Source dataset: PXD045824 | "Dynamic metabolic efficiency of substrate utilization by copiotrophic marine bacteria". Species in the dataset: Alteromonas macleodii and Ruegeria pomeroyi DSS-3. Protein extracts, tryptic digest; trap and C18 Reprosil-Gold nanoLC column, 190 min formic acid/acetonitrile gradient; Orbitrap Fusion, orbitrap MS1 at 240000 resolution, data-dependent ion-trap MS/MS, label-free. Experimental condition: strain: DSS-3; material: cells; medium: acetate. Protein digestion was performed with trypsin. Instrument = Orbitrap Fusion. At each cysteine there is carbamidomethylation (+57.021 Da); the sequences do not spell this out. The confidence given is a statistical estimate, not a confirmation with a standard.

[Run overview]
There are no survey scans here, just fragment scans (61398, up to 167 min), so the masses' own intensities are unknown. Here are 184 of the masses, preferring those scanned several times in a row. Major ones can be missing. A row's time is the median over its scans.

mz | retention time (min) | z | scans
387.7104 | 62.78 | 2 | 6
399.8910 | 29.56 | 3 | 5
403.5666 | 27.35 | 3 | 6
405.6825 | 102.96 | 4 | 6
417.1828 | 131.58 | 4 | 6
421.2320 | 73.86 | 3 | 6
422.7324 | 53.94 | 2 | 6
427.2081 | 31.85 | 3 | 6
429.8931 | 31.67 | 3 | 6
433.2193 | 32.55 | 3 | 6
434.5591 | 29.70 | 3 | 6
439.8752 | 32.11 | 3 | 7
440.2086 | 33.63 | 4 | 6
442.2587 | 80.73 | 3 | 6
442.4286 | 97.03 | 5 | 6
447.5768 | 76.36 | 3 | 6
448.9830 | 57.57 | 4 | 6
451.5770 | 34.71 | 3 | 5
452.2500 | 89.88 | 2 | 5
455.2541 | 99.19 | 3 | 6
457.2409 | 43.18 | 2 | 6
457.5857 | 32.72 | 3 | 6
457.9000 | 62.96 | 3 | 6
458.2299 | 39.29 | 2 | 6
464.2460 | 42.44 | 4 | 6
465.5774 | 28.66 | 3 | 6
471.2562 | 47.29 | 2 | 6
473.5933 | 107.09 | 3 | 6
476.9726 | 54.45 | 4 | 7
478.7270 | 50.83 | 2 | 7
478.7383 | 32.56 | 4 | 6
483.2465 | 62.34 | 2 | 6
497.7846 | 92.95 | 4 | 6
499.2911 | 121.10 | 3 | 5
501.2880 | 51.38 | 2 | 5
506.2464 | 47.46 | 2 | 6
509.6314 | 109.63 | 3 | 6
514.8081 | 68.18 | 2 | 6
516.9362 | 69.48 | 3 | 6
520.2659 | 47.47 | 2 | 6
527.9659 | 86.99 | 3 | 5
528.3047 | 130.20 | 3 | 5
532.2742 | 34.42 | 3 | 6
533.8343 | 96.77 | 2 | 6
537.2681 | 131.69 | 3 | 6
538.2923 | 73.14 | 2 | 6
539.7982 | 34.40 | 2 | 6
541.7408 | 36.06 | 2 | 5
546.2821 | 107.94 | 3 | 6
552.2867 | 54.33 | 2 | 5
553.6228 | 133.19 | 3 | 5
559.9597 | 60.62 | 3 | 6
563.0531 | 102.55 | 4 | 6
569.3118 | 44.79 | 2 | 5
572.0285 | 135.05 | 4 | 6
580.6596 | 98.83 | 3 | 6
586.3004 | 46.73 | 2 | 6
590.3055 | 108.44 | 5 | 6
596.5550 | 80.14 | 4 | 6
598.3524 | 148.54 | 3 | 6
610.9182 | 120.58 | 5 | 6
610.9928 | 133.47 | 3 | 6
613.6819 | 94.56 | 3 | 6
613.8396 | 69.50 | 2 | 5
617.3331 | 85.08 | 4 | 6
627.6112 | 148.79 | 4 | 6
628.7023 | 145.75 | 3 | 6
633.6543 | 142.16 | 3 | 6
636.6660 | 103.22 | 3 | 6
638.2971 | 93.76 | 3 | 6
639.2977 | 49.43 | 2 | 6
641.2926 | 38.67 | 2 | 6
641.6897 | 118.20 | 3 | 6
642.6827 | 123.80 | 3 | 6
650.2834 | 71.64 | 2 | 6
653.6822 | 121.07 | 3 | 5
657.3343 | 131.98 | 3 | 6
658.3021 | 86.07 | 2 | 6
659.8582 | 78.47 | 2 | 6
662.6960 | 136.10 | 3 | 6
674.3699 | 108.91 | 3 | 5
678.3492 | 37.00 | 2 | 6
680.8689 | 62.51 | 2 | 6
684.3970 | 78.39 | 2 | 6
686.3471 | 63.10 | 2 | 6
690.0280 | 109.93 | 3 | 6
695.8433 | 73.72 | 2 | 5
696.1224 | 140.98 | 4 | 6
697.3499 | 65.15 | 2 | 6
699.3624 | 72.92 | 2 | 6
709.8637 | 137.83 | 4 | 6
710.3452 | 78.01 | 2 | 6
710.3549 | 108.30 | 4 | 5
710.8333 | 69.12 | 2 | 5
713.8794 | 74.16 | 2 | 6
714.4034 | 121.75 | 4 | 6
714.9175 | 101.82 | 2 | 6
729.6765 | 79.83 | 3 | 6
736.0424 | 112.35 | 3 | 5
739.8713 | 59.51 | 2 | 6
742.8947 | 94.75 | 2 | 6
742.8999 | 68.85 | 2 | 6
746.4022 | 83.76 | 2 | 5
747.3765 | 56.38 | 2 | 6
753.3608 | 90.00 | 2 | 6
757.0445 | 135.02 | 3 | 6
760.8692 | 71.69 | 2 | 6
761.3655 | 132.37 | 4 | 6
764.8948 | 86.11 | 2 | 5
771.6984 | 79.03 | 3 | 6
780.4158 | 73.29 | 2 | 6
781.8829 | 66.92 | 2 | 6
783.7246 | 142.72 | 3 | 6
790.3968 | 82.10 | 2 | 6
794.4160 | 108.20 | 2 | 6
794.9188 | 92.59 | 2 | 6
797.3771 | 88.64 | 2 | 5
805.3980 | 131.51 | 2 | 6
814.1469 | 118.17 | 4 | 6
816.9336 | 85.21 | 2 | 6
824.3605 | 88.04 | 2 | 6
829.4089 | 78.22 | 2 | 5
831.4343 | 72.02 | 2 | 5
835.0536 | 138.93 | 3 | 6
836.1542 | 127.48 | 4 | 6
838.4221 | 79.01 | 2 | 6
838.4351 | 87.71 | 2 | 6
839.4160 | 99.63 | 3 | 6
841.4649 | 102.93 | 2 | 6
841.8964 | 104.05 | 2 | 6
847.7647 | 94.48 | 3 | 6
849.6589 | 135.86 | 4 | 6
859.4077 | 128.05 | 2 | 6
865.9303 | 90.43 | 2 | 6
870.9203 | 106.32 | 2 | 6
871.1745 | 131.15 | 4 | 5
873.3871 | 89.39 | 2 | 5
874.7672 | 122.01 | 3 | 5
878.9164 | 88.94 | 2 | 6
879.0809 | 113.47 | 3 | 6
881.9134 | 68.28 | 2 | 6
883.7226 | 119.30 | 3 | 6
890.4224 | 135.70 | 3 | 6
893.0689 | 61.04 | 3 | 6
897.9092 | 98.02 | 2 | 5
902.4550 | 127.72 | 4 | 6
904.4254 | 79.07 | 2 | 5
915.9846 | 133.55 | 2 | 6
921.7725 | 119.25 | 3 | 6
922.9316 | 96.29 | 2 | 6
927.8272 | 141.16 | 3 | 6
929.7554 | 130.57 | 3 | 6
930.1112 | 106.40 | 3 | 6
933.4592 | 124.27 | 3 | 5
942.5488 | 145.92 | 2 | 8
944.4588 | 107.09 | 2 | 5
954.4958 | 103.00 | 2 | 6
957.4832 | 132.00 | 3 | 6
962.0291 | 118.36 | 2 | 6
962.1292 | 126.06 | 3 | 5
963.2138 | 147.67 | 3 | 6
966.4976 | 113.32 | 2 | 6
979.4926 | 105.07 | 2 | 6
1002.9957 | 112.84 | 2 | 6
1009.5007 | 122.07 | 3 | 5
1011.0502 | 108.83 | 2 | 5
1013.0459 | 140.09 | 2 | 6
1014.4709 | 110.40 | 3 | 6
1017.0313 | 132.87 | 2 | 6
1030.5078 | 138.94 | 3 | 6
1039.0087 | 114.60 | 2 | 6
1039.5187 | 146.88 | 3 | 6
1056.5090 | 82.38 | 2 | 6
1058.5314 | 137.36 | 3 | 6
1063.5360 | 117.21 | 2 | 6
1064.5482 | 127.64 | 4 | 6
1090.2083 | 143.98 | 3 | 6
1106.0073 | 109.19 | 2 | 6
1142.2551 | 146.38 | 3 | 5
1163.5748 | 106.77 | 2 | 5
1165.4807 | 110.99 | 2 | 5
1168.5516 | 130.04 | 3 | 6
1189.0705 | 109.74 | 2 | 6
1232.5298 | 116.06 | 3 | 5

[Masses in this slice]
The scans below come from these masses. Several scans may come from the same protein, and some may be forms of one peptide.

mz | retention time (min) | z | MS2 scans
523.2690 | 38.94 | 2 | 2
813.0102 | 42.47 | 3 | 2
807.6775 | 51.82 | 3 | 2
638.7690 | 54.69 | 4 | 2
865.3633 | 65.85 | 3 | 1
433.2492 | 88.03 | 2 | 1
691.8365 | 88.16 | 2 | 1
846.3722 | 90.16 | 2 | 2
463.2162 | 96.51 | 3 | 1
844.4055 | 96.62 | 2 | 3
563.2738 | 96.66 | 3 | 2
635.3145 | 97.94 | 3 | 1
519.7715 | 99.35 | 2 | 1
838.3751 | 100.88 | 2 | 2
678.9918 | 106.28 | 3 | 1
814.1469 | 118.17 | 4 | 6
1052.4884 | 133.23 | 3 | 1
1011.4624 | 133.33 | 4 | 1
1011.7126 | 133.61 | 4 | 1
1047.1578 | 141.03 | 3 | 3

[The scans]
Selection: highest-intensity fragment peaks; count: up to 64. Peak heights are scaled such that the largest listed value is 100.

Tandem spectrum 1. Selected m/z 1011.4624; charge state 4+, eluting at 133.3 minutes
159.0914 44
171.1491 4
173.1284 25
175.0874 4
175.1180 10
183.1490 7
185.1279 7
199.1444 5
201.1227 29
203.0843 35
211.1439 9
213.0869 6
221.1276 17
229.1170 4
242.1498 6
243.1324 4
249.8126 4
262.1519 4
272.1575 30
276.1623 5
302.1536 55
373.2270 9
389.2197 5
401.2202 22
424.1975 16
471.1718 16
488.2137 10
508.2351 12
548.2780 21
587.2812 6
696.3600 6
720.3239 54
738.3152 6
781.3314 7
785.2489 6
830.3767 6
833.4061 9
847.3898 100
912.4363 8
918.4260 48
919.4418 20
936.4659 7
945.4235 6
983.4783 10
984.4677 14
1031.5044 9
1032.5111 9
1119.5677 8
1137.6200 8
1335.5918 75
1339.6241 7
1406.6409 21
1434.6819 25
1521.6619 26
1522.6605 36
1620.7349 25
Identified fragments:
159.09,imm(W)
175.12,y1
221.13,a2
262.15,y2
424.20,y8^2
471.17,int PEED
548.28,y5
830.38,y8-NH3
847.39,y8
918.43,y9
1031.50,y10
1032.51,y10 iso1
1119.57,b11
1434.68,b13
Peptide call: TFGFAGGRPDIWEPEEDIYWGSEGEWLAPSDTANSR (60%)
Source protein: Catalase-peroxidase (katG, Q5LLG6), if the peptide is right
Probable second peptide in the scan: MAVVVDAPFFYSMGEMAR [z=2] - b2 203.08, b3 302.15, b4 401.22, y7 781.33, y11 1335.59

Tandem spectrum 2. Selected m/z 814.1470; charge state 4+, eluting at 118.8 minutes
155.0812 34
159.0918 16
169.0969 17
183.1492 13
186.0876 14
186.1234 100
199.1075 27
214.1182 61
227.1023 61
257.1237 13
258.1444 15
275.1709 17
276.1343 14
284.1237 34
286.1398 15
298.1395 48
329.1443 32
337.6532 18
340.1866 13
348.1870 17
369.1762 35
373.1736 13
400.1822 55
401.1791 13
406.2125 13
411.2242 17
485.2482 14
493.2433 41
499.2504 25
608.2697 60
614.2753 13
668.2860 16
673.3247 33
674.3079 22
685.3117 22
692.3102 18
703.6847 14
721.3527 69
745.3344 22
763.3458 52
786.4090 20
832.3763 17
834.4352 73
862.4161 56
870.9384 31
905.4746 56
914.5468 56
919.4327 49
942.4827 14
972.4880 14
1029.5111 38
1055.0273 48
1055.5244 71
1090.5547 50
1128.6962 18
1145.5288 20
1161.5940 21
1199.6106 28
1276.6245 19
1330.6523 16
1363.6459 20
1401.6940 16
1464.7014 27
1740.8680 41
Identified fragments:
159.09,imm(W)
186.12,y2-H2O
258.14,int SAV
284.12,int GPE
298.14,int PEA
337.65,b8-H2O^2
340.19,int PIE
348.19,y4
369.18,int PEAA
373.17,b9-H2O^2
411.22,int APIE
485.25,y5
673.32,y7
692.31,b8
703.68,y21^3
745.33,b9-H2O
763.35,b9
786.41,y8
862.42,b10
870.94,y17^2
919.43,b11
972.49,y9
1029.51,y10
1055.03,y21^2
1055.52,y21^2 iso1
1145.53,b13
1199.61,y12
1330.65,y13
1401.69,y14
1740.87,y17
Peptide call: AHGNGPASAVGPEPEAAPIEAMGLGWLSTHGSGK (90%)
Source protein: Catalase-peroxidase (katG, Q5LLG6)

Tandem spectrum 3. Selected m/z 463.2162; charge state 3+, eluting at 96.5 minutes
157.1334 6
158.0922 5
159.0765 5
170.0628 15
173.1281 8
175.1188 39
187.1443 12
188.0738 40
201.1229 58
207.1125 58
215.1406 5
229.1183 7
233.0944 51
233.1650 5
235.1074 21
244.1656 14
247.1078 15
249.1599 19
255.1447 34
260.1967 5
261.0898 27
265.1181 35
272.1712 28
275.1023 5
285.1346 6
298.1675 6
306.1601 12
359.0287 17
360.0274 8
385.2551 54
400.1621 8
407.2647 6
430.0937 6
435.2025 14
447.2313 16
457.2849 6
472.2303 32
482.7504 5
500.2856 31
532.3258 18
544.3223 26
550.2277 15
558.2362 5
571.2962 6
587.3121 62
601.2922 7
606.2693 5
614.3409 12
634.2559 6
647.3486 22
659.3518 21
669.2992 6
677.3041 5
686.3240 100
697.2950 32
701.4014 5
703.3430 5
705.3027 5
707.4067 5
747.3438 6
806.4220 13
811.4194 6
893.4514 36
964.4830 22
Identified fragments:
233.09,a2
260.20,y2
261.09,b2
407.26,y3
447.23,y7^2
482.75,y8^2
544.32,y4
659.35,y5
806.42,y6
893.45,y7
964.48,y8
Peptide call: MEYASFDHFLK (99%)
Source protein: Glycosyl transferase family 2 (SPOA0001, Q5LLM1)

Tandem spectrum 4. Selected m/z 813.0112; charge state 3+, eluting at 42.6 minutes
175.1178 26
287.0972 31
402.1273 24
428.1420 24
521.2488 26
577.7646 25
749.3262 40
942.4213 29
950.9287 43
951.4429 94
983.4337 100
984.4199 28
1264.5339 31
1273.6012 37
Identified fragments:
175.12,y1
287.10,b3
402.13,b4
521.25,y5
749.33,y14^2
Peptide call: DGNDAPNAGQCPVM(+15.99)HGHAAGTGMR (60%)
Source protein: Catalase-peroxidase (katG, Q5LLG6), if the peptide is right

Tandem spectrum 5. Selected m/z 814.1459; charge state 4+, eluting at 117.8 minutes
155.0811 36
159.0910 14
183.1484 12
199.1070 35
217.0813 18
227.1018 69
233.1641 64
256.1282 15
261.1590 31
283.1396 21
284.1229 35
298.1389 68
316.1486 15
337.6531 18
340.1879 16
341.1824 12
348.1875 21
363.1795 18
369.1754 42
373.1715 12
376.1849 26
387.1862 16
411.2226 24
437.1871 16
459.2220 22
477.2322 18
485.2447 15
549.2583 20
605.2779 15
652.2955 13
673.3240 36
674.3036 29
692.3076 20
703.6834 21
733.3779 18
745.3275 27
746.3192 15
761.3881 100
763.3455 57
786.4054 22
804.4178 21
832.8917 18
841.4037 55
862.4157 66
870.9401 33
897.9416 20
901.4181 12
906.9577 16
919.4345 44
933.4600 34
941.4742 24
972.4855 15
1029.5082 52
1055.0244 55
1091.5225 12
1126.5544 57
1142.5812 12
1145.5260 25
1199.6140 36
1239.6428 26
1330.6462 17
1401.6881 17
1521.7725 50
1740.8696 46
The same precursor as scan 2. Recurring here: that scan's y10, y12, y13, y14, y17, y17^2, y21^2 and y21^3.
Identified fragments:
155.08,int GP
159.09,imm(W)
199.11,int PE-CO
227.10,int PE
256.13,int PAS
284.12,int GPE
298.14,int PEA
337.65,b8-H2O^2
340.19,int PIE
348.19,y4
369.18,int PEAA
373.17,b9-H2O^2
411.22,int APIE
437.19,b5
485.24,y5
605.28,b7
673.32,y7
674.30,b8-H2O
692.31,b8
703.68,y21^3
745.33,b9-H2O
746.32,b9-NH3
763.35,b9
786.41,y8
862.42,b10
870.94,y17^2
897.94,y18-NH3^2
901.42,b11-H2O
919.43,b11
933.46,y19-NH3^2
972.49,y9
1029.51,y10
1055.02,y21^2
1142.58,y11
1145.53,b13
1199.61,y12
1330.65,y13
1401.69,y14
1740.87,y17
Peptide call: AHGNGPASAVGPEPEAAPIEAMGLGWLSTHGSGK (99%)
Source protein: Catalase-peroxidase (katG, Q5LLG6)

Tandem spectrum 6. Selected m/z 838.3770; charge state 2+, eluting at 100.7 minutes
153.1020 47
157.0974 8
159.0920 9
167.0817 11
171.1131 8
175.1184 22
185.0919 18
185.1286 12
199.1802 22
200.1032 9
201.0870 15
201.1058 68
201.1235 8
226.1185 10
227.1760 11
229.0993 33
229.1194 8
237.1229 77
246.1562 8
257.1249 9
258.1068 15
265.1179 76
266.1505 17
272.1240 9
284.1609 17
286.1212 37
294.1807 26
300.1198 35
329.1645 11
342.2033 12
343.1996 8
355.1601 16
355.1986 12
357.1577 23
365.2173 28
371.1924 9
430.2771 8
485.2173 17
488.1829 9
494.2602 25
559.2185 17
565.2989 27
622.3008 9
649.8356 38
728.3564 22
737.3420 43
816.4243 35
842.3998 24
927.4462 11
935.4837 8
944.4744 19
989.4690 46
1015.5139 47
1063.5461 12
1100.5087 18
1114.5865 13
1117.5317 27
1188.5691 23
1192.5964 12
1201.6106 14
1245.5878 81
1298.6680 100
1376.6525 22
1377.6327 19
Identified fragments:
257.12,int GAQ
272.12,a3
286.12,int PMG
294.18,y2
300.12,b3
357.16,int PMGA
365.22,y3
485.22,int PMGAQ
488.18,b5
494.26,y4
559.22,b6
565.30,y5
728.36,y6
737.34,y13^2
842.40,y7
989.47,y8
1100.51,y9-NH3
1117.53,y9
1188.57,y10
1245.59,y11
Peptide call: SDPMGAQFNYAEAFK (99%)
Source protein: Catalase-peroxidase (katG, Q5LLG6)

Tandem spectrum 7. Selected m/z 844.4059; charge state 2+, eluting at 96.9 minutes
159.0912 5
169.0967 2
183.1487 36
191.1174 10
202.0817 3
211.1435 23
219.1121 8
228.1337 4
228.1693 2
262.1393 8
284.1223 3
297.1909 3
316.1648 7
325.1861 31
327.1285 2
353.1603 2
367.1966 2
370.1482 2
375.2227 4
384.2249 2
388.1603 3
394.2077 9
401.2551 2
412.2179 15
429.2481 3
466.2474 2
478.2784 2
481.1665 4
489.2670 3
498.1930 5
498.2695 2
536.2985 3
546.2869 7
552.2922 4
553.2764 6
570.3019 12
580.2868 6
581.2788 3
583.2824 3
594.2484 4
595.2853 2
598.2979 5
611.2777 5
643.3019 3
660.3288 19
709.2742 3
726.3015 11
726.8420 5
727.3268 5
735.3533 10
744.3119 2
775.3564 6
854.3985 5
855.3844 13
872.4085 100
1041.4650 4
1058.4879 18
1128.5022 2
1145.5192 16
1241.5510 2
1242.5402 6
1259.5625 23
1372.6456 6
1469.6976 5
Identified fragments:
159.09,imm(W)
169.10,int AP
183.15,int PL-CO
191.12,a2
202.08,int NS
211.14,int PL
219.11,b2
228.13,int LN
262.14,y2
316.16,b3
325.19,int PLN
327.13,int PDN
370.15,int NSW-H2O
375.22,y3
388.16,int NSW
401.26,a4
412.22,int PLNS
429.25,b4
489.27,y4
498.19,int PDNGN
546.29,y5
598.30,int PLNSW
611.28,int PDNGNL
643.30,y6-NH3
660.33,y6
726.84,y13-NH3^2
735.35,y13^2
775.36,y7
854.40,y8-H2O
855.38,y8-NH3
872.41,y8
1041.47,y9-NH3
1058.49,y9
1128.50,y10-NH3
1145.52,y10
1241.55,y11-H2O
1242.54,y11-NH3
1259.56,y11
1372.65,y12
1469.70,y13
Peptide call: FAPLNSWPDNGNLDK (99%)
Source protein: Catalase-peroxidase (katG, Q5LLG6)

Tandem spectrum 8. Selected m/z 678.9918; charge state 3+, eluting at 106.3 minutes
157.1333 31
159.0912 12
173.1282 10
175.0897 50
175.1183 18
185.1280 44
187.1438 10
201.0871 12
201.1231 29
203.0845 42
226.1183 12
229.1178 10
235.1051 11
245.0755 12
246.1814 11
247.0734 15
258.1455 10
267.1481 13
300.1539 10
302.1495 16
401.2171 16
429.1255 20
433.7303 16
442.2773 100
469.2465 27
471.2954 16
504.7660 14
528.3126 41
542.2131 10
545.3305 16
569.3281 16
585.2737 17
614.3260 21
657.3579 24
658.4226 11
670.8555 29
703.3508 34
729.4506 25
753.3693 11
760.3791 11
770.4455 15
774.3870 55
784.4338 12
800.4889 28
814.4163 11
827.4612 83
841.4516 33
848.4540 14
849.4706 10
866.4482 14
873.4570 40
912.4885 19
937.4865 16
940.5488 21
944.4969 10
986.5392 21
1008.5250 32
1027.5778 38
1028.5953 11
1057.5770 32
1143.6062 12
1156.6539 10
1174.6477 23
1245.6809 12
Identified fragments:
175.09,a2
203.08,b2
703.35,y7
774.39,y8
873.46,y9
986.54,y10
1057.58,y11
1156.65,y12
Peptide call: MAMDEAETVALVAGGHTFGK (90%)
Source protein: Catalase-peroxidase (katG, Q5LLG6)
Probable second peptide in the scan: IAFSLGLEGPQVK [z=2] - b2 185.13, y2 246.18, y4 471.30, y5 528.31, y6 657.36, y8 827.46, y9 940.55, y10 1027.58, y11 1174.65, y12 1245.68

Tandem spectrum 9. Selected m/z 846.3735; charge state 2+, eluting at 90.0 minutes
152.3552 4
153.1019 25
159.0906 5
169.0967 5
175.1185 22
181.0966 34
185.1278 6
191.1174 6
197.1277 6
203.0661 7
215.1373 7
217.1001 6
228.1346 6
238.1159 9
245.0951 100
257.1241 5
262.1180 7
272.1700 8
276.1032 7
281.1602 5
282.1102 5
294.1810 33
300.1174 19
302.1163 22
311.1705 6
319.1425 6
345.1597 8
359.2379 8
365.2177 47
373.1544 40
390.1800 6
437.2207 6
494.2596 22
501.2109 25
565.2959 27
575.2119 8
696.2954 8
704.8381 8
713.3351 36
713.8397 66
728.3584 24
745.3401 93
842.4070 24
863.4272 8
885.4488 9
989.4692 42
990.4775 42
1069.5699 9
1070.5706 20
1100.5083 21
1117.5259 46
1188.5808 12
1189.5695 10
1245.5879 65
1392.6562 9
Relative to scan 6, the neutral mass is about 15.99 Da heavier. Recurring here: that scan's y3, y4, y5, y6, y7, y8, y9 and y11. Shifted by that mass, divided by the ion's charge: scan 6's b6 to 575.21, y13^2 to 745.34.
Identified fragments:
203.07,b2
217.10,int PM(+15.99)-CO
245.10,int PM(+15.99)
257.12,int GAQ
262.12,int FN
276.10,int M(+15.99)GA
282.11,b3-H2O
294.18,y2
300.12,b3
302.12,int PM(+15.99)G
365.22,y3
373.15,int PM(+15.99)GA
494.26,y4
501.21,int PM(+15.99)GAQ
565.30,y5
575.21,b6
728.36,y6
745.34,y13^2
842.41,y7
989.47,y8
990.48,y8 iso1
1100.51,y9-NH3
1117.53,y9
1245.59,y11
Peptide call: SDPM(+15.99)GAQFNYAEAFK (99%)
Source protein: Catalase-peroxidase (katG, Q5LLG6)

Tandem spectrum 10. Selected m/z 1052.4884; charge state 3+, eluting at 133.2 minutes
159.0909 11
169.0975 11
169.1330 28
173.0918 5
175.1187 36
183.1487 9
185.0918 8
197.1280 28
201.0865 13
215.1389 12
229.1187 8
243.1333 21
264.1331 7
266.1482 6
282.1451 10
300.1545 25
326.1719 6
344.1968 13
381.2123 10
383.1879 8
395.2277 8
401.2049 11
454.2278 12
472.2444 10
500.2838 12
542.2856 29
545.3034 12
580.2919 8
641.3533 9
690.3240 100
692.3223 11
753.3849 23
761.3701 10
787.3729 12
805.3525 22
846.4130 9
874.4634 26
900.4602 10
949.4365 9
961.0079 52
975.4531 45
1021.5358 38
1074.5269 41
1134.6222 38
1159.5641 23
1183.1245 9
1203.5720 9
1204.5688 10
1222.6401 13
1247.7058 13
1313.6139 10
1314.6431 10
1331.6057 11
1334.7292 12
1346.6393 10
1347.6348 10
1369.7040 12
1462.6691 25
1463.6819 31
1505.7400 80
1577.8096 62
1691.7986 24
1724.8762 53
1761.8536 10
Identified fragments:
159.09,imm(W)
175.12,y1
282.15,b3-H2O
300.15,b3
383.19,b4-H2O
401.20,b4
454.23,b5-H2O
472.24,b5
753.38,y13^2
846.41,y14^2
1203.57,y20-H2O^2
1222.64,y10
1505.74,y13
Peptide call: ADLTALM(+15.99)TDSQDWWPADYGHYGPLFIR (90%)
Source protein: Catalase-peroxidase (katG, Q5LLG6)

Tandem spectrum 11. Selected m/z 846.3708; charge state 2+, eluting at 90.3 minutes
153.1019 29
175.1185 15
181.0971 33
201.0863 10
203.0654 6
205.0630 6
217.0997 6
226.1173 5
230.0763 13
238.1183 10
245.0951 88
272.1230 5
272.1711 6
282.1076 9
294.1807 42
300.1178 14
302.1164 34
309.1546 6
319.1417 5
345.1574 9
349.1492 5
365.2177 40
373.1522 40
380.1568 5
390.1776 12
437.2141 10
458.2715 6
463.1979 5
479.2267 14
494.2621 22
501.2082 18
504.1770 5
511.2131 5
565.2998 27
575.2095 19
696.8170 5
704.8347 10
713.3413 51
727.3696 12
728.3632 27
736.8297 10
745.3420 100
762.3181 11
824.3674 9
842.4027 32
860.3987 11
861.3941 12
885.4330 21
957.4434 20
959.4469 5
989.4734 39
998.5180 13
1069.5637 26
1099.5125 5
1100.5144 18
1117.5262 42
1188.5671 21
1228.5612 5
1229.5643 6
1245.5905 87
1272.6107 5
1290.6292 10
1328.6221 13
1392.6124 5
The same precursor as scan 9 and at about the same time. Shared peaks include scan 9's y4, y5, y6, y7, y8, y9, y11 and y13^2.
Identified fragments:
201.09,int AE
203.07,b2
205.06,int M(+15.99)G
217.10,int PM(+15.99)-CO
245.10,int PM(+15.99)
272.12,a3
282.11,b3-H2O
294.18,y2
300.12,b3
302.12,int PM(+15.99)G
349.15,int NYA
365.22,y3
373.15,int PM(+15.99)GA
390.18,int QFN
494.26,y4
501.21,int PM(+15.99)GAQ
504.18,b5
511.21,b6-CH4SO
565.30,y5
575.21,b6
696.82,y12^2
713.34,y13-CH4SO^2
728.36,y6
736.83,y13-NH3^2
745.34,y13^2
842.40,y7
989.47,y8
1099.51,y9-H2O
1100.51,y9-NH3
1117.53,y9
1188.57,y10
1228.56,y11-NH3
1229.56,y11-NH3 iso1
1245.59,y11
1328.62,y12-CH4SO
1392.61,y12
Peptide call: SDPM(+15.99)GAQFNYAEAFK (99%)
Source protein: Catalase-peroxidase (katG, Q5LLG6)

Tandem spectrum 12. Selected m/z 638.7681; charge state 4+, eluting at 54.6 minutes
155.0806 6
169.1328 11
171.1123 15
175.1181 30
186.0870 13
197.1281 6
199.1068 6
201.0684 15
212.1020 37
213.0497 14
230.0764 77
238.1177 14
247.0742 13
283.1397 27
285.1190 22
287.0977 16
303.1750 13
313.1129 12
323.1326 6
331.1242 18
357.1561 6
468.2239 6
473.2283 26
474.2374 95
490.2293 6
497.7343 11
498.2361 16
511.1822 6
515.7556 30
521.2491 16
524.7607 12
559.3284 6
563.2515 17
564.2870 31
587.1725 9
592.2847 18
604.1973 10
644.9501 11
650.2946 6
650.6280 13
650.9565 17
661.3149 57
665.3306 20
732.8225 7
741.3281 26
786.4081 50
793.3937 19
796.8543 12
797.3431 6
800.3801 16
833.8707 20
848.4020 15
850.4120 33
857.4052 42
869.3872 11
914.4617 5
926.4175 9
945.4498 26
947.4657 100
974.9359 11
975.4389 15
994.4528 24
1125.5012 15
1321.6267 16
Identified fragments:
175.12,y1
247.07,b2
283.14,int APN
287.10,int DGN
357.16,int CPV
497.73,y10^2
521.25,y5
563.25,y11^2
587.17,b6-NH3
592.28,y6
604.20,b6
650.29,y19^3
650.63,y19^3 iso1
650.96,y19^3 iso2
661.31,y13^2
732.82,y14-NH3^2
741.33,y14^2
796.85,y15-NH3^2
800.38,y8
833.87,y16^2
857.41,y9
869.39,y17^2
926.42,y18^2
974.94,y19^2
975.44,y19^2 iso1
994.45,y10
1125.50,y11
1321.63,y13
Peptide call: MDGNDAPNAGQCPVMHGHAAGTGMR (99%)
Source protein: Catalase-peroxidase (katG, Q5LLG6)

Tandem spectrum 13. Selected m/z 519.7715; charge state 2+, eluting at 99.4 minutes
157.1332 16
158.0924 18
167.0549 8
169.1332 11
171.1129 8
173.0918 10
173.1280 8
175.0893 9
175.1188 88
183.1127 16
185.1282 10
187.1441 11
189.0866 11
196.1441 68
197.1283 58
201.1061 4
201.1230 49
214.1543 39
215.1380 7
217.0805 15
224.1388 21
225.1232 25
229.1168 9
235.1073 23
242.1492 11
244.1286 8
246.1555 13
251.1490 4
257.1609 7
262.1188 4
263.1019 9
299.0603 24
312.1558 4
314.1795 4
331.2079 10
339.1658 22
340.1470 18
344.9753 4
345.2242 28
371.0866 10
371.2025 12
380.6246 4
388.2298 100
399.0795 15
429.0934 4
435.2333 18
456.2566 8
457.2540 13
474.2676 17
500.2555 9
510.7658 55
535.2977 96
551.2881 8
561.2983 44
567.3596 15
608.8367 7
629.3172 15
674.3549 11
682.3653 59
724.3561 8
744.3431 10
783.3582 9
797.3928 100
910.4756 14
Identified fragments:
158.09,y1-NH3
175.12,y1
201.12,int LD-CO
214.15,a2
224.14,b2-H2O
225.12,b2-NH3
229.12,int LD
235.11,int DF-CO
242.15,b2
257.16,y2-NH3
262.12,int FGG
263.10,int DF
314.18,y3-NH3
331.21,y3
339.17,b3-H2O
340.15,b3-NH3
371.20,y4-NH3
388.23,y4
510.77,precursor-H2O^2
535.30,y5
682.37,y6
797.39,y7
910.48,y8
Peptide call: QLDFFGGVR (99%)
Source protein: Glycosyl transferase family 2 (SPOA0001, Q5LLM1)
Probable second peptide in the scan: IHAAGTLSEVTAALDGHPYR [z=4] - b2 251.15, y3 435.23, b6 551.29, y5 629.32, y6 744.34

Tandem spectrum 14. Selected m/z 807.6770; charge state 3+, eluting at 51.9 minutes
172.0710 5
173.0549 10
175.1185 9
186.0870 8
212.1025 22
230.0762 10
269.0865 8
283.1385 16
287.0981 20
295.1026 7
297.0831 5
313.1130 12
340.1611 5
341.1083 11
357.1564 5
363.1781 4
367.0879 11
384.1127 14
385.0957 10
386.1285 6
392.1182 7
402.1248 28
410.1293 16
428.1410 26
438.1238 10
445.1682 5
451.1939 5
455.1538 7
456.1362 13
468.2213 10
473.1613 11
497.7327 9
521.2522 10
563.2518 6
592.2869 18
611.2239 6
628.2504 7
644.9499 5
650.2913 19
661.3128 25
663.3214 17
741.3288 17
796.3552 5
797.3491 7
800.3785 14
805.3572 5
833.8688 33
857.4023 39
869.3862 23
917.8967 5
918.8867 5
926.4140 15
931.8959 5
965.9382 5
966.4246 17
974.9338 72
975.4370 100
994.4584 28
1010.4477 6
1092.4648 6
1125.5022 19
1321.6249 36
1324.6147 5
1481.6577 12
Against scan 12, the neutral mass is about 131.03 Da lighter. The peaks in common include scan 12's y11^2, y13, y13^2, y14^2, y16^2, y17^2, y18^2 and y19^2. Moved by the same mass: scan 12's b6 to 473.16 (b5 here).
Identified fragments:
172.07,int GN
173.05,b2
175.12,y1
186.09,int NA
212.10,int PN
230.08,int ND
269.09,b3-H2O
283.14,int APN
287.10,b3
340.16,int PNAG
357.16,int CPV
363.18,y3
384.11,b4-H2O
385.10,b4-NH3
402.12,b4
445.17,a5
455.15,b5-H2O
456.14,b5-NH3
468.22,int PNAGQ
473.16,b5
497.73,y10^2
521.25,y5
563.25,y11^2
592.29,y6
628.25,int PNAGQC
661.31,y13^2
663.32,y7
741.33,y14^2
796.36,y15-H2O^2
800.38,y8
805.36,y15^2
833.87,y16^2
857.40,y9
869.39,y17^2
917.90,y18-NH3^2
926.41,y18^2
965.94,y19-H2O^2
966.42,y19-NH3^2
974.93,y19^2
975.44,y19^2 iso1
994.46,y10
1010.45,y20^2
1125.50,y11
1321.62,y13
1481.66,y14
Peptide call: DGNDAPNAGQCPVMHGHAAGTGMR (99%)
Source protein: Catalase-peroxidase (katG, Q5LLG6)

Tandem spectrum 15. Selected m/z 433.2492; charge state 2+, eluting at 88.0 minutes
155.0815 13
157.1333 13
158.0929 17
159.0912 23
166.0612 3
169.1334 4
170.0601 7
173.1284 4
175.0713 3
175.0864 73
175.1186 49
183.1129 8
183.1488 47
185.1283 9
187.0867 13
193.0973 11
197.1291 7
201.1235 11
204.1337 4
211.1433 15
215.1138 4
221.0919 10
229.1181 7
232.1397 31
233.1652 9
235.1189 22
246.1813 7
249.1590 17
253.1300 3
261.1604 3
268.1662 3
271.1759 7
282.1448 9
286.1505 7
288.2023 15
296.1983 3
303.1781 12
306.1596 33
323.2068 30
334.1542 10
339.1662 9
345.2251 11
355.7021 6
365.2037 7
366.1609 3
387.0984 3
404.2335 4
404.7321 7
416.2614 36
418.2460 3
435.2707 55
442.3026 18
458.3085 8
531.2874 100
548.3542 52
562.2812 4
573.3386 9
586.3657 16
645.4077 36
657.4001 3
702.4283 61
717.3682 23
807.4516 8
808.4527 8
Identified fragments:
158.09,y1-NH3
175.12,y1
193.10,a2
221.09,b2
268.17,int GPL
271.18,y2-NH3
288.20,y2
323.21,y5^2
418.25,y3-NH3
435.27,y3
548.35,y4
645.41,y5
702.43,y6
Peptide call: YGPLFIR (99%)
Source protein: Catalase-peroxidase (katG, Q5LLG6)

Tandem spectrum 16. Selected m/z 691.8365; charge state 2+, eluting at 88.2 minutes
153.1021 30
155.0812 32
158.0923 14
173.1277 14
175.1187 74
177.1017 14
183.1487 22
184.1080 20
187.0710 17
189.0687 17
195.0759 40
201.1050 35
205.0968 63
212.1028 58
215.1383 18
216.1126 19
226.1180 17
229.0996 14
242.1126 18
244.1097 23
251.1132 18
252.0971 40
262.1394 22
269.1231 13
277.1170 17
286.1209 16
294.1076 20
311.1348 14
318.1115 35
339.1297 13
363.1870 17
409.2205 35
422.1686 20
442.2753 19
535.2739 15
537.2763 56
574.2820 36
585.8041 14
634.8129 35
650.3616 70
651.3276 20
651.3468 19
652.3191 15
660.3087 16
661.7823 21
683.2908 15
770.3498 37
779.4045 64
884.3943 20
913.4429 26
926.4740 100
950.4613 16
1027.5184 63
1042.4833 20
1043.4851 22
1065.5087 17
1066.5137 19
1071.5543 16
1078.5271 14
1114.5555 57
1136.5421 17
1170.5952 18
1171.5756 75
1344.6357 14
Identified fragments:
155.08,int PG
158.09,y1-NH3
175.12,y1
184.11,a2
195.08,b2-NH3
212.10,b2
242.11,int PGS
251.11,b3-H2O
252.10,b3-NH3
269.12,b3
277.12,int FE
339.13,b4-NH3
409.22,y3
537.28,y4
634.81,y11^2
650.36,y5
779.40,y6
926.47,y7
1027.52,y8
1043.49,b10-H2O
1114.56,y9
1171.58,y10
Peptide call: NPGSTFEIQSFR (99%)
Source protein: Glycosyl transferase family 2 (SPOA0001, Q5LLM1)

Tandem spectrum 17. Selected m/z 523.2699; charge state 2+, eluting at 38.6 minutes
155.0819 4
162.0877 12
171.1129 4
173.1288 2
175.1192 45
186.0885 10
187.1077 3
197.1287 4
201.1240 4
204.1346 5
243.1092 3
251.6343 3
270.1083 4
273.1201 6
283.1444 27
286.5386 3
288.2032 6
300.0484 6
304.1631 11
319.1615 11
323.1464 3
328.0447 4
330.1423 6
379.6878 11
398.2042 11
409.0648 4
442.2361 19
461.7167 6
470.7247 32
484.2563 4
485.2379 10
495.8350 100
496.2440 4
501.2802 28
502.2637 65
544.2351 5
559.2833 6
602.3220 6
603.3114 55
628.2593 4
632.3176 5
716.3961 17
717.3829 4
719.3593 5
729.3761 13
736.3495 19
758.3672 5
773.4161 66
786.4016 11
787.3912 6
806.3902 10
Identified fragments:
171.11,int GL
175.12,y1
186.09,int GQ
243.11,int GQG
273.12,b3
304.16,y2
330.14,b4
442.24,y8-H2O^2
484.26,y4-H2O
485.24,y4-NH3
502.26,y4
603.31,y5
716.40,y6
773.42,y7
Peptide call: SGQGLTPTER (90%)
Source protein: Transcriptional regulator, LysR family (SPO0588, Q5LVV7)

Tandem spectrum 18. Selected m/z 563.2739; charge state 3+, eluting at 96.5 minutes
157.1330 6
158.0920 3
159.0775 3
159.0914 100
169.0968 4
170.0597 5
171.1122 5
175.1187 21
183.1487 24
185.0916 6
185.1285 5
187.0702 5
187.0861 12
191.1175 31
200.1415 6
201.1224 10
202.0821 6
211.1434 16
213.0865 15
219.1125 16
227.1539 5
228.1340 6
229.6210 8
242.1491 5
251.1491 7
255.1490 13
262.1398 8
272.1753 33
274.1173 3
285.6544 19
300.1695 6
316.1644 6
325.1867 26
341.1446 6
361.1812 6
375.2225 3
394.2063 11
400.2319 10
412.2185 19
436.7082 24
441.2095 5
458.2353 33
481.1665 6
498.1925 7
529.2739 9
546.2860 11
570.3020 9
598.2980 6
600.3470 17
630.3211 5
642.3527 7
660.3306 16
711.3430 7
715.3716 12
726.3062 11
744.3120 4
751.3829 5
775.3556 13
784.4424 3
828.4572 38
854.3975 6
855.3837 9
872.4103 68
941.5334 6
The same neutral mass as scan 7, at another charge and at about the same time. Recurring here: scan 7's b2, b3, y2, y3, y5, y6, y7 and y8.
Identified fragments:
159.09,imm(W)
191.12,a2
219.11,b2
262.14,y2
316.16,b3
325.19,int PLN
375.22,y3
412.22,int PLNS
436.71,y8^2
498.19,int PDNGN
546.29,y5
598.30,int PLNSW
630.32,b6
660.33,y6
775.36,y7
854.40,y8-H2O
855.38,y8-NH3
872.41,y8
Peptide call: FAPLNSWPDNGNLDK (99%)
Source protein: Catalase-peroxidase (katG, Q5LLG6)

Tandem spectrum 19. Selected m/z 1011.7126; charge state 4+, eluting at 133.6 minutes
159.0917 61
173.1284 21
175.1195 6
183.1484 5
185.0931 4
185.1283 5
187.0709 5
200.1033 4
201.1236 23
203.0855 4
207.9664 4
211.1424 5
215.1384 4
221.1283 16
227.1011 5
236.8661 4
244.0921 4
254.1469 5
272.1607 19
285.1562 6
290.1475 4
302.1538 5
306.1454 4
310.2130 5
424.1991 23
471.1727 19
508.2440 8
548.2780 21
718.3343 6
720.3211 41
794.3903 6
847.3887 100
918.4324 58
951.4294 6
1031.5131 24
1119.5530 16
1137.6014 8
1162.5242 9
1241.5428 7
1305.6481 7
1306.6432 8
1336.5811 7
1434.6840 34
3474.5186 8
Identified fragments:
159.09,imm(W)
175.12,y1
185.09,int PS
185.13,int LA
187.07,int EG
221.13,a2
227.10,int EP
306.15,b3
424.20,y8^2
471.17,int PEED
548.28,y5
794.39,b8
847.39,y8
918.43,y9
1031.51,y10
1119.55,b11
1305.65,b12
1306.64,b12 iso1
1434.68,b13
Peptide call: TFGFAGGRPDIWEPEEDIYWGSEGEWLAPSDTANSR as its M+1 isotope (90%)
Source protein: Catalase-peroxidase (katG, Q5LLG6)

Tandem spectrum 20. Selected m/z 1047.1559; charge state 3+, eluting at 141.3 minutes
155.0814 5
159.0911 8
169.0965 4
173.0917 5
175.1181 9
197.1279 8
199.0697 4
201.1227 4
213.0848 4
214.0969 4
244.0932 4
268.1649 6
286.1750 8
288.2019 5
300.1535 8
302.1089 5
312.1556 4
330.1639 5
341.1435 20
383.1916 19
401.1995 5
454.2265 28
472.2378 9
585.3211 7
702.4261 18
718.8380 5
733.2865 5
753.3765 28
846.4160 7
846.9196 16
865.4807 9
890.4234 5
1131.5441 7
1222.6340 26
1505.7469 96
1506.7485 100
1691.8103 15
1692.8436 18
Relative to scan 10, the neutral mass is about 16.00 Da lighter. The peaks in common include scan 10's b3, b4, b5, y1, y10, y13, y13^2 and y14^2.
Identified fragments:
155.08,int GP
159.09,imm(W)
169.10,int PA
173.09,int TA
175.12,y1
244.09,int QD
268.16,int GPL
286.18,int LTA
288.20,y2
300.15,b3
312.16,int DLT-H2O
330.16,int DLT
383.19,b4-H2O
401.20,b4
454.23,b5-H2O
472.24,b5
585.32,b6
702.43,y6
753.38,y13^2
846.42,y14^2
865.48,y7
1222.63,y10
1505.75,y13
1506.75,y13 iso1
1691.81,y14
Peptide call: ADLTALMTDSQDWWPADYGHYGPLFIR (90%)
Source protein: Catalase-peroxidase (katG, Q5LLG6)

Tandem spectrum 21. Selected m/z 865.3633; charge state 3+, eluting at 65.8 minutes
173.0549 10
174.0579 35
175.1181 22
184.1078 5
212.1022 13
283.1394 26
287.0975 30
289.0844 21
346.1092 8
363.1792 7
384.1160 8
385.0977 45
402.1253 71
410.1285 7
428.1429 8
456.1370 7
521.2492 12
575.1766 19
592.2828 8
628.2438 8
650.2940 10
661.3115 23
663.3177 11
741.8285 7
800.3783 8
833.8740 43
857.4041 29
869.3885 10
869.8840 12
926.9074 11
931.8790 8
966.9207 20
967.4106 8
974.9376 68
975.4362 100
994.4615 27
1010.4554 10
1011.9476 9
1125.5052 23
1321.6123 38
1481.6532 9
Against scan 12, this peptide measures about 42.02 Da heavier. Recurring here: scan 12's y9, y10, y11, y13, y13^2, y16^2, y17^2 and y19^2.
Identified fragments:
173.05,int DG
174.06,b1
175.12,y1
184.11,int PN-CO
212.10,int PN
283.14,int APN
287.10,int DGN
289.08,b2
346.11,b3
363.18,y3
402.13,int DGND
521.25,y5
575.18,b5
592.28,y6
661.31,y13^2
663.32,y7
800.38,y8
833.87,y16^2
857.40,y9
869.39,y17^2
869.88,y17^2 iso1
974.94,y19^2
975.44,y19^2 iso1
994.46,y10
1010.46,y20^2
1125.51,y11
1321.61,y13
1481.65,y14
Peptide call: (+42.01)-MDGNDAPNAGQCPVMHGHAAGTGMR (99%)
Source protein: Catalase-peroxidase (katG, Q5LLG6)

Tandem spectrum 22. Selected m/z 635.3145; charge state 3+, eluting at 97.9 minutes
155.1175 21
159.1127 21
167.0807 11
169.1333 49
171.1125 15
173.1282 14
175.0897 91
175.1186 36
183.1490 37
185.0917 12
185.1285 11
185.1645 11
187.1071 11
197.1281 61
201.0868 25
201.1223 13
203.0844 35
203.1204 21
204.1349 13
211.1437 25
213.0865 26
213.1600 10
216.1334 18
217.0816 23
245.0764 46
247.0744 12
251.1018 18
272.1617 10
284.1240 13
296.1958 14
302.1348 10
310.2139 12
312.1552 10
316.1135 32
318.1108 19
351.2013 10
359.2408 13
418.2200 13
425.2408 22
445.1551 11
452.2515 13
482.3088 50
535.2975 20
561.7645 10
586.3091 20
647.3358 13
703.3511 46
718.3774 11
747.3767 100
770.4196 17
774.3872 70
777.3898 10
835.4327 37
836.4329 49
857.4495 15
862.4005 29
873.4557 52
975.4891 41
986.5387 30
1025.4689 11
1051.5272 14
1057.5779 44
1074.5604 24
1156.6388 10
Compared with scan 8, the neutral mass is about 131.03 Da lighter. The peaks in common include scan 8's y7, y8, y9, y10, y11 and y12.
Identified fragments:
175.09,a2
187.11,y2-NH3
203.08,b2
204.13,y2
272.16,int TVA
284.12,int AET-H2O
302.13,int AET
316.11,int DEA
318.11,b3
351.20,y3
445.16,int DEAE
452.25,y4
703.35,y7
774.39,y8
873.46,y9
986.54,y10
1057.58,y11
1156.64,y12
Peptide call: AMDEAETVALVAGGHTFGK (99%)
Source protein: Catalase-peroxidase (katG, Q5LLG6)

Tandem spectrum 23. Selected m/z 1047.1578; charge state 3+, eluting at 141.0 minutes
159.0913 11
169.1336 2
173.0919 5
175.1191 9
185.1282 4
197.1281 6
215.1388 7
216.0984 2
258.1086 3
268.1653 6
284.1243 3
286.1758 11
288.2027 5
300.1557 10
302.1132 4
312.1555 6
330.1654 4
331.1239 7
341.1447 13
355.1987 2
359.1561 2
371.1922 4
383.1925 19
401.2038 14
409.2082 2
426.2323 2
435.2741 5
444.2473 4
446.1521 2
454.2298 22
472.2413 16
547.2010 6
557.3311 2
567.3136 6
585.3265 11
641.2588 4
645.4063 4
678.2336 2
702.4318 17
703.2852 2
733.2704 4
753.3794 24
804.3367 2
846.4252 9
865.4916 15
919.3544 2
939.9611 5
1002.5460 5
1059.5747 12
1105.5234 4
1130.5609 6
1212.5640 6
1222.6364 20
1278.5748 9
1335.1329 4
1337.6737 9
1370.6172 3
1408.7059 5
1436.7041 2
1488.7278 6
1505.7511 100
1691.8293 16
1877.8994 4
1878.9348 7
Same precursor as scan 20 and at about the same time. Shared peaks include that scan's y2, y6, y7, y10, y13, y13^2, y14 and y14^2.
Identified fragments:
159.09,imm(W)
173.09,int TA
175.12,y1
185.13,int AL
197.13,int LT-H2O
215.14,int LT
216.10,int SQ
268.17,int GPL
284.12,int PAD
286.18,int LTA
288.20,y2
300.16,b3
302.11,int DW
312.16,int DLT-H2O
330.17,int DLT
331.12,int DSQ
383.19,b4-H2O
401.20,b4
435.27,y3
444.25,a5
446.15,int DSQD
454.23,b5-H2O
472.24,b5
557.33,a6
567.31,b6-H2O
585.33,b6
645.41,y5
702.43,y6
753.38,y13^2
846.43,y14^2
865.49,y7
1002.55,y8
1059.57,y9
1212.56,y20^2
1222.64,y10
1337.67,y11
1408.71,y12
1488.73,y13-NH3
1505.75,y13
1691.83,y14
1877.90,y15
Peptide call: ADLTALMTDSQDWWPADYGHYGPLFIR (99%)
Source protein: Catalase-peroxidase (katG, Q5LLG6)

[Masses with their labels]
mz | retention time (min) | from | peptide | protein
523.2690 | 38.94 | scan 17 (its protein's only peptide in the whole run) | SGQGLTPTER | Transcriptional regulator, LysR family (Q5LVV7) (rests on one peptide)
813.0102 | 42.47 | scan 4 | DGNDAPNAGQCPVM(+15.99)HGHAAGTGMR (uncertain) | katG, if the peptide is right
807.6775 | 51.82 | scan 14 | DGNDAPNAGQCPVMHGHAAGTGMR | katG
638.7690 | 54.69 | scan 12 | MDGNDAPNAGQCPVMHGHAAGTGMR | katG
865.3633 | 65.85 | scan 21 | (+42.01)-MDGNDAPNAGQCPVMHGHAAGTGMR | katG
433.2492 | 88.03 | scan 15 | YGPLFIR | katG
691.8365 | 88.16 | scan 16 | NPGSTFEIQSFR | Glycosyl transferase family 2 (Q5LLM1)
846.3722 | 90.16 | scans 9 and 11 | SDPM(+15.99)GAQFNYAEAFK | katG
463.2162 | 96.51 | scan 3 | MEYASFDHFLK | Glycosyl transferase family 2 (Q5LLM1)
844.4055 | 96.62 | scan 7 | FAPLNSWPDNGNLDK | katG
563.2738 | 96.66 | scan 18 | FAPLNSWPDNGNLDK | katG
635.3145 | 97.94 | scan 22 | AMDEAETVALVAGGHTFGK | katG
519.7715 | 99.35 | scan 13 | QLDFFGGVR | Glycosyl transferase family 2 (Q5LLM1)
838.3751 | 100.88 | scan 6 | SDPMGAQFNYAEAFK | katG
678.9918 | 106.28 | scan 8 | MAMDEAETVALVAGGHTFGK | katG
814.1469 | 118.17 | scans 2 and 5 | AHGNGPASAVGPEPEAAPIEAMGLGWLSTHGSGK | katG
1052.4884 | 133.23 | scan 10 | ADLTALM(+15.99)TDSQDWWPADYGHYGPLFIR | katG
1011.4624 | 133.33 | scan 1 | TFGFAGGRPDIWEPEEDIYWGSEGEWLAPSDTANSR (uncertain) | katG, if the peptide is right
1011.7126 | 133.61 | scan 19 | TFGFAGGRPDIWEPEEDIYWGSEGEWLAPSDTANSR as its M+1 isotope | katG
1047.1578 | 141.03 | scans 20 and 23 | ADLTALMTDSQDWWPADYGHYGPLFIR | katG

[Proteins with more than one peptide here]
- Scans 2, 5, 6, 7, 8, 9, 10, 11, 12, 14, 15, 18, 19, 20, 21, 22 and 23: 10 peptides of Catalase-peroxidase (katG, Q5LLG6). These scans cover residues 1-25, 46-60, 69-95, 120-134, 171-206 and 252-305 of its 731 residues. Scans 1 and 4 may belong here too.
- Scans 3, 13 and 16: 3 peptides of Glycosyl transferase family 2 (SPOA0001, Q5LLM1). These scans cover residues 14-24, 190-198 and 264-275 of its 301 residues.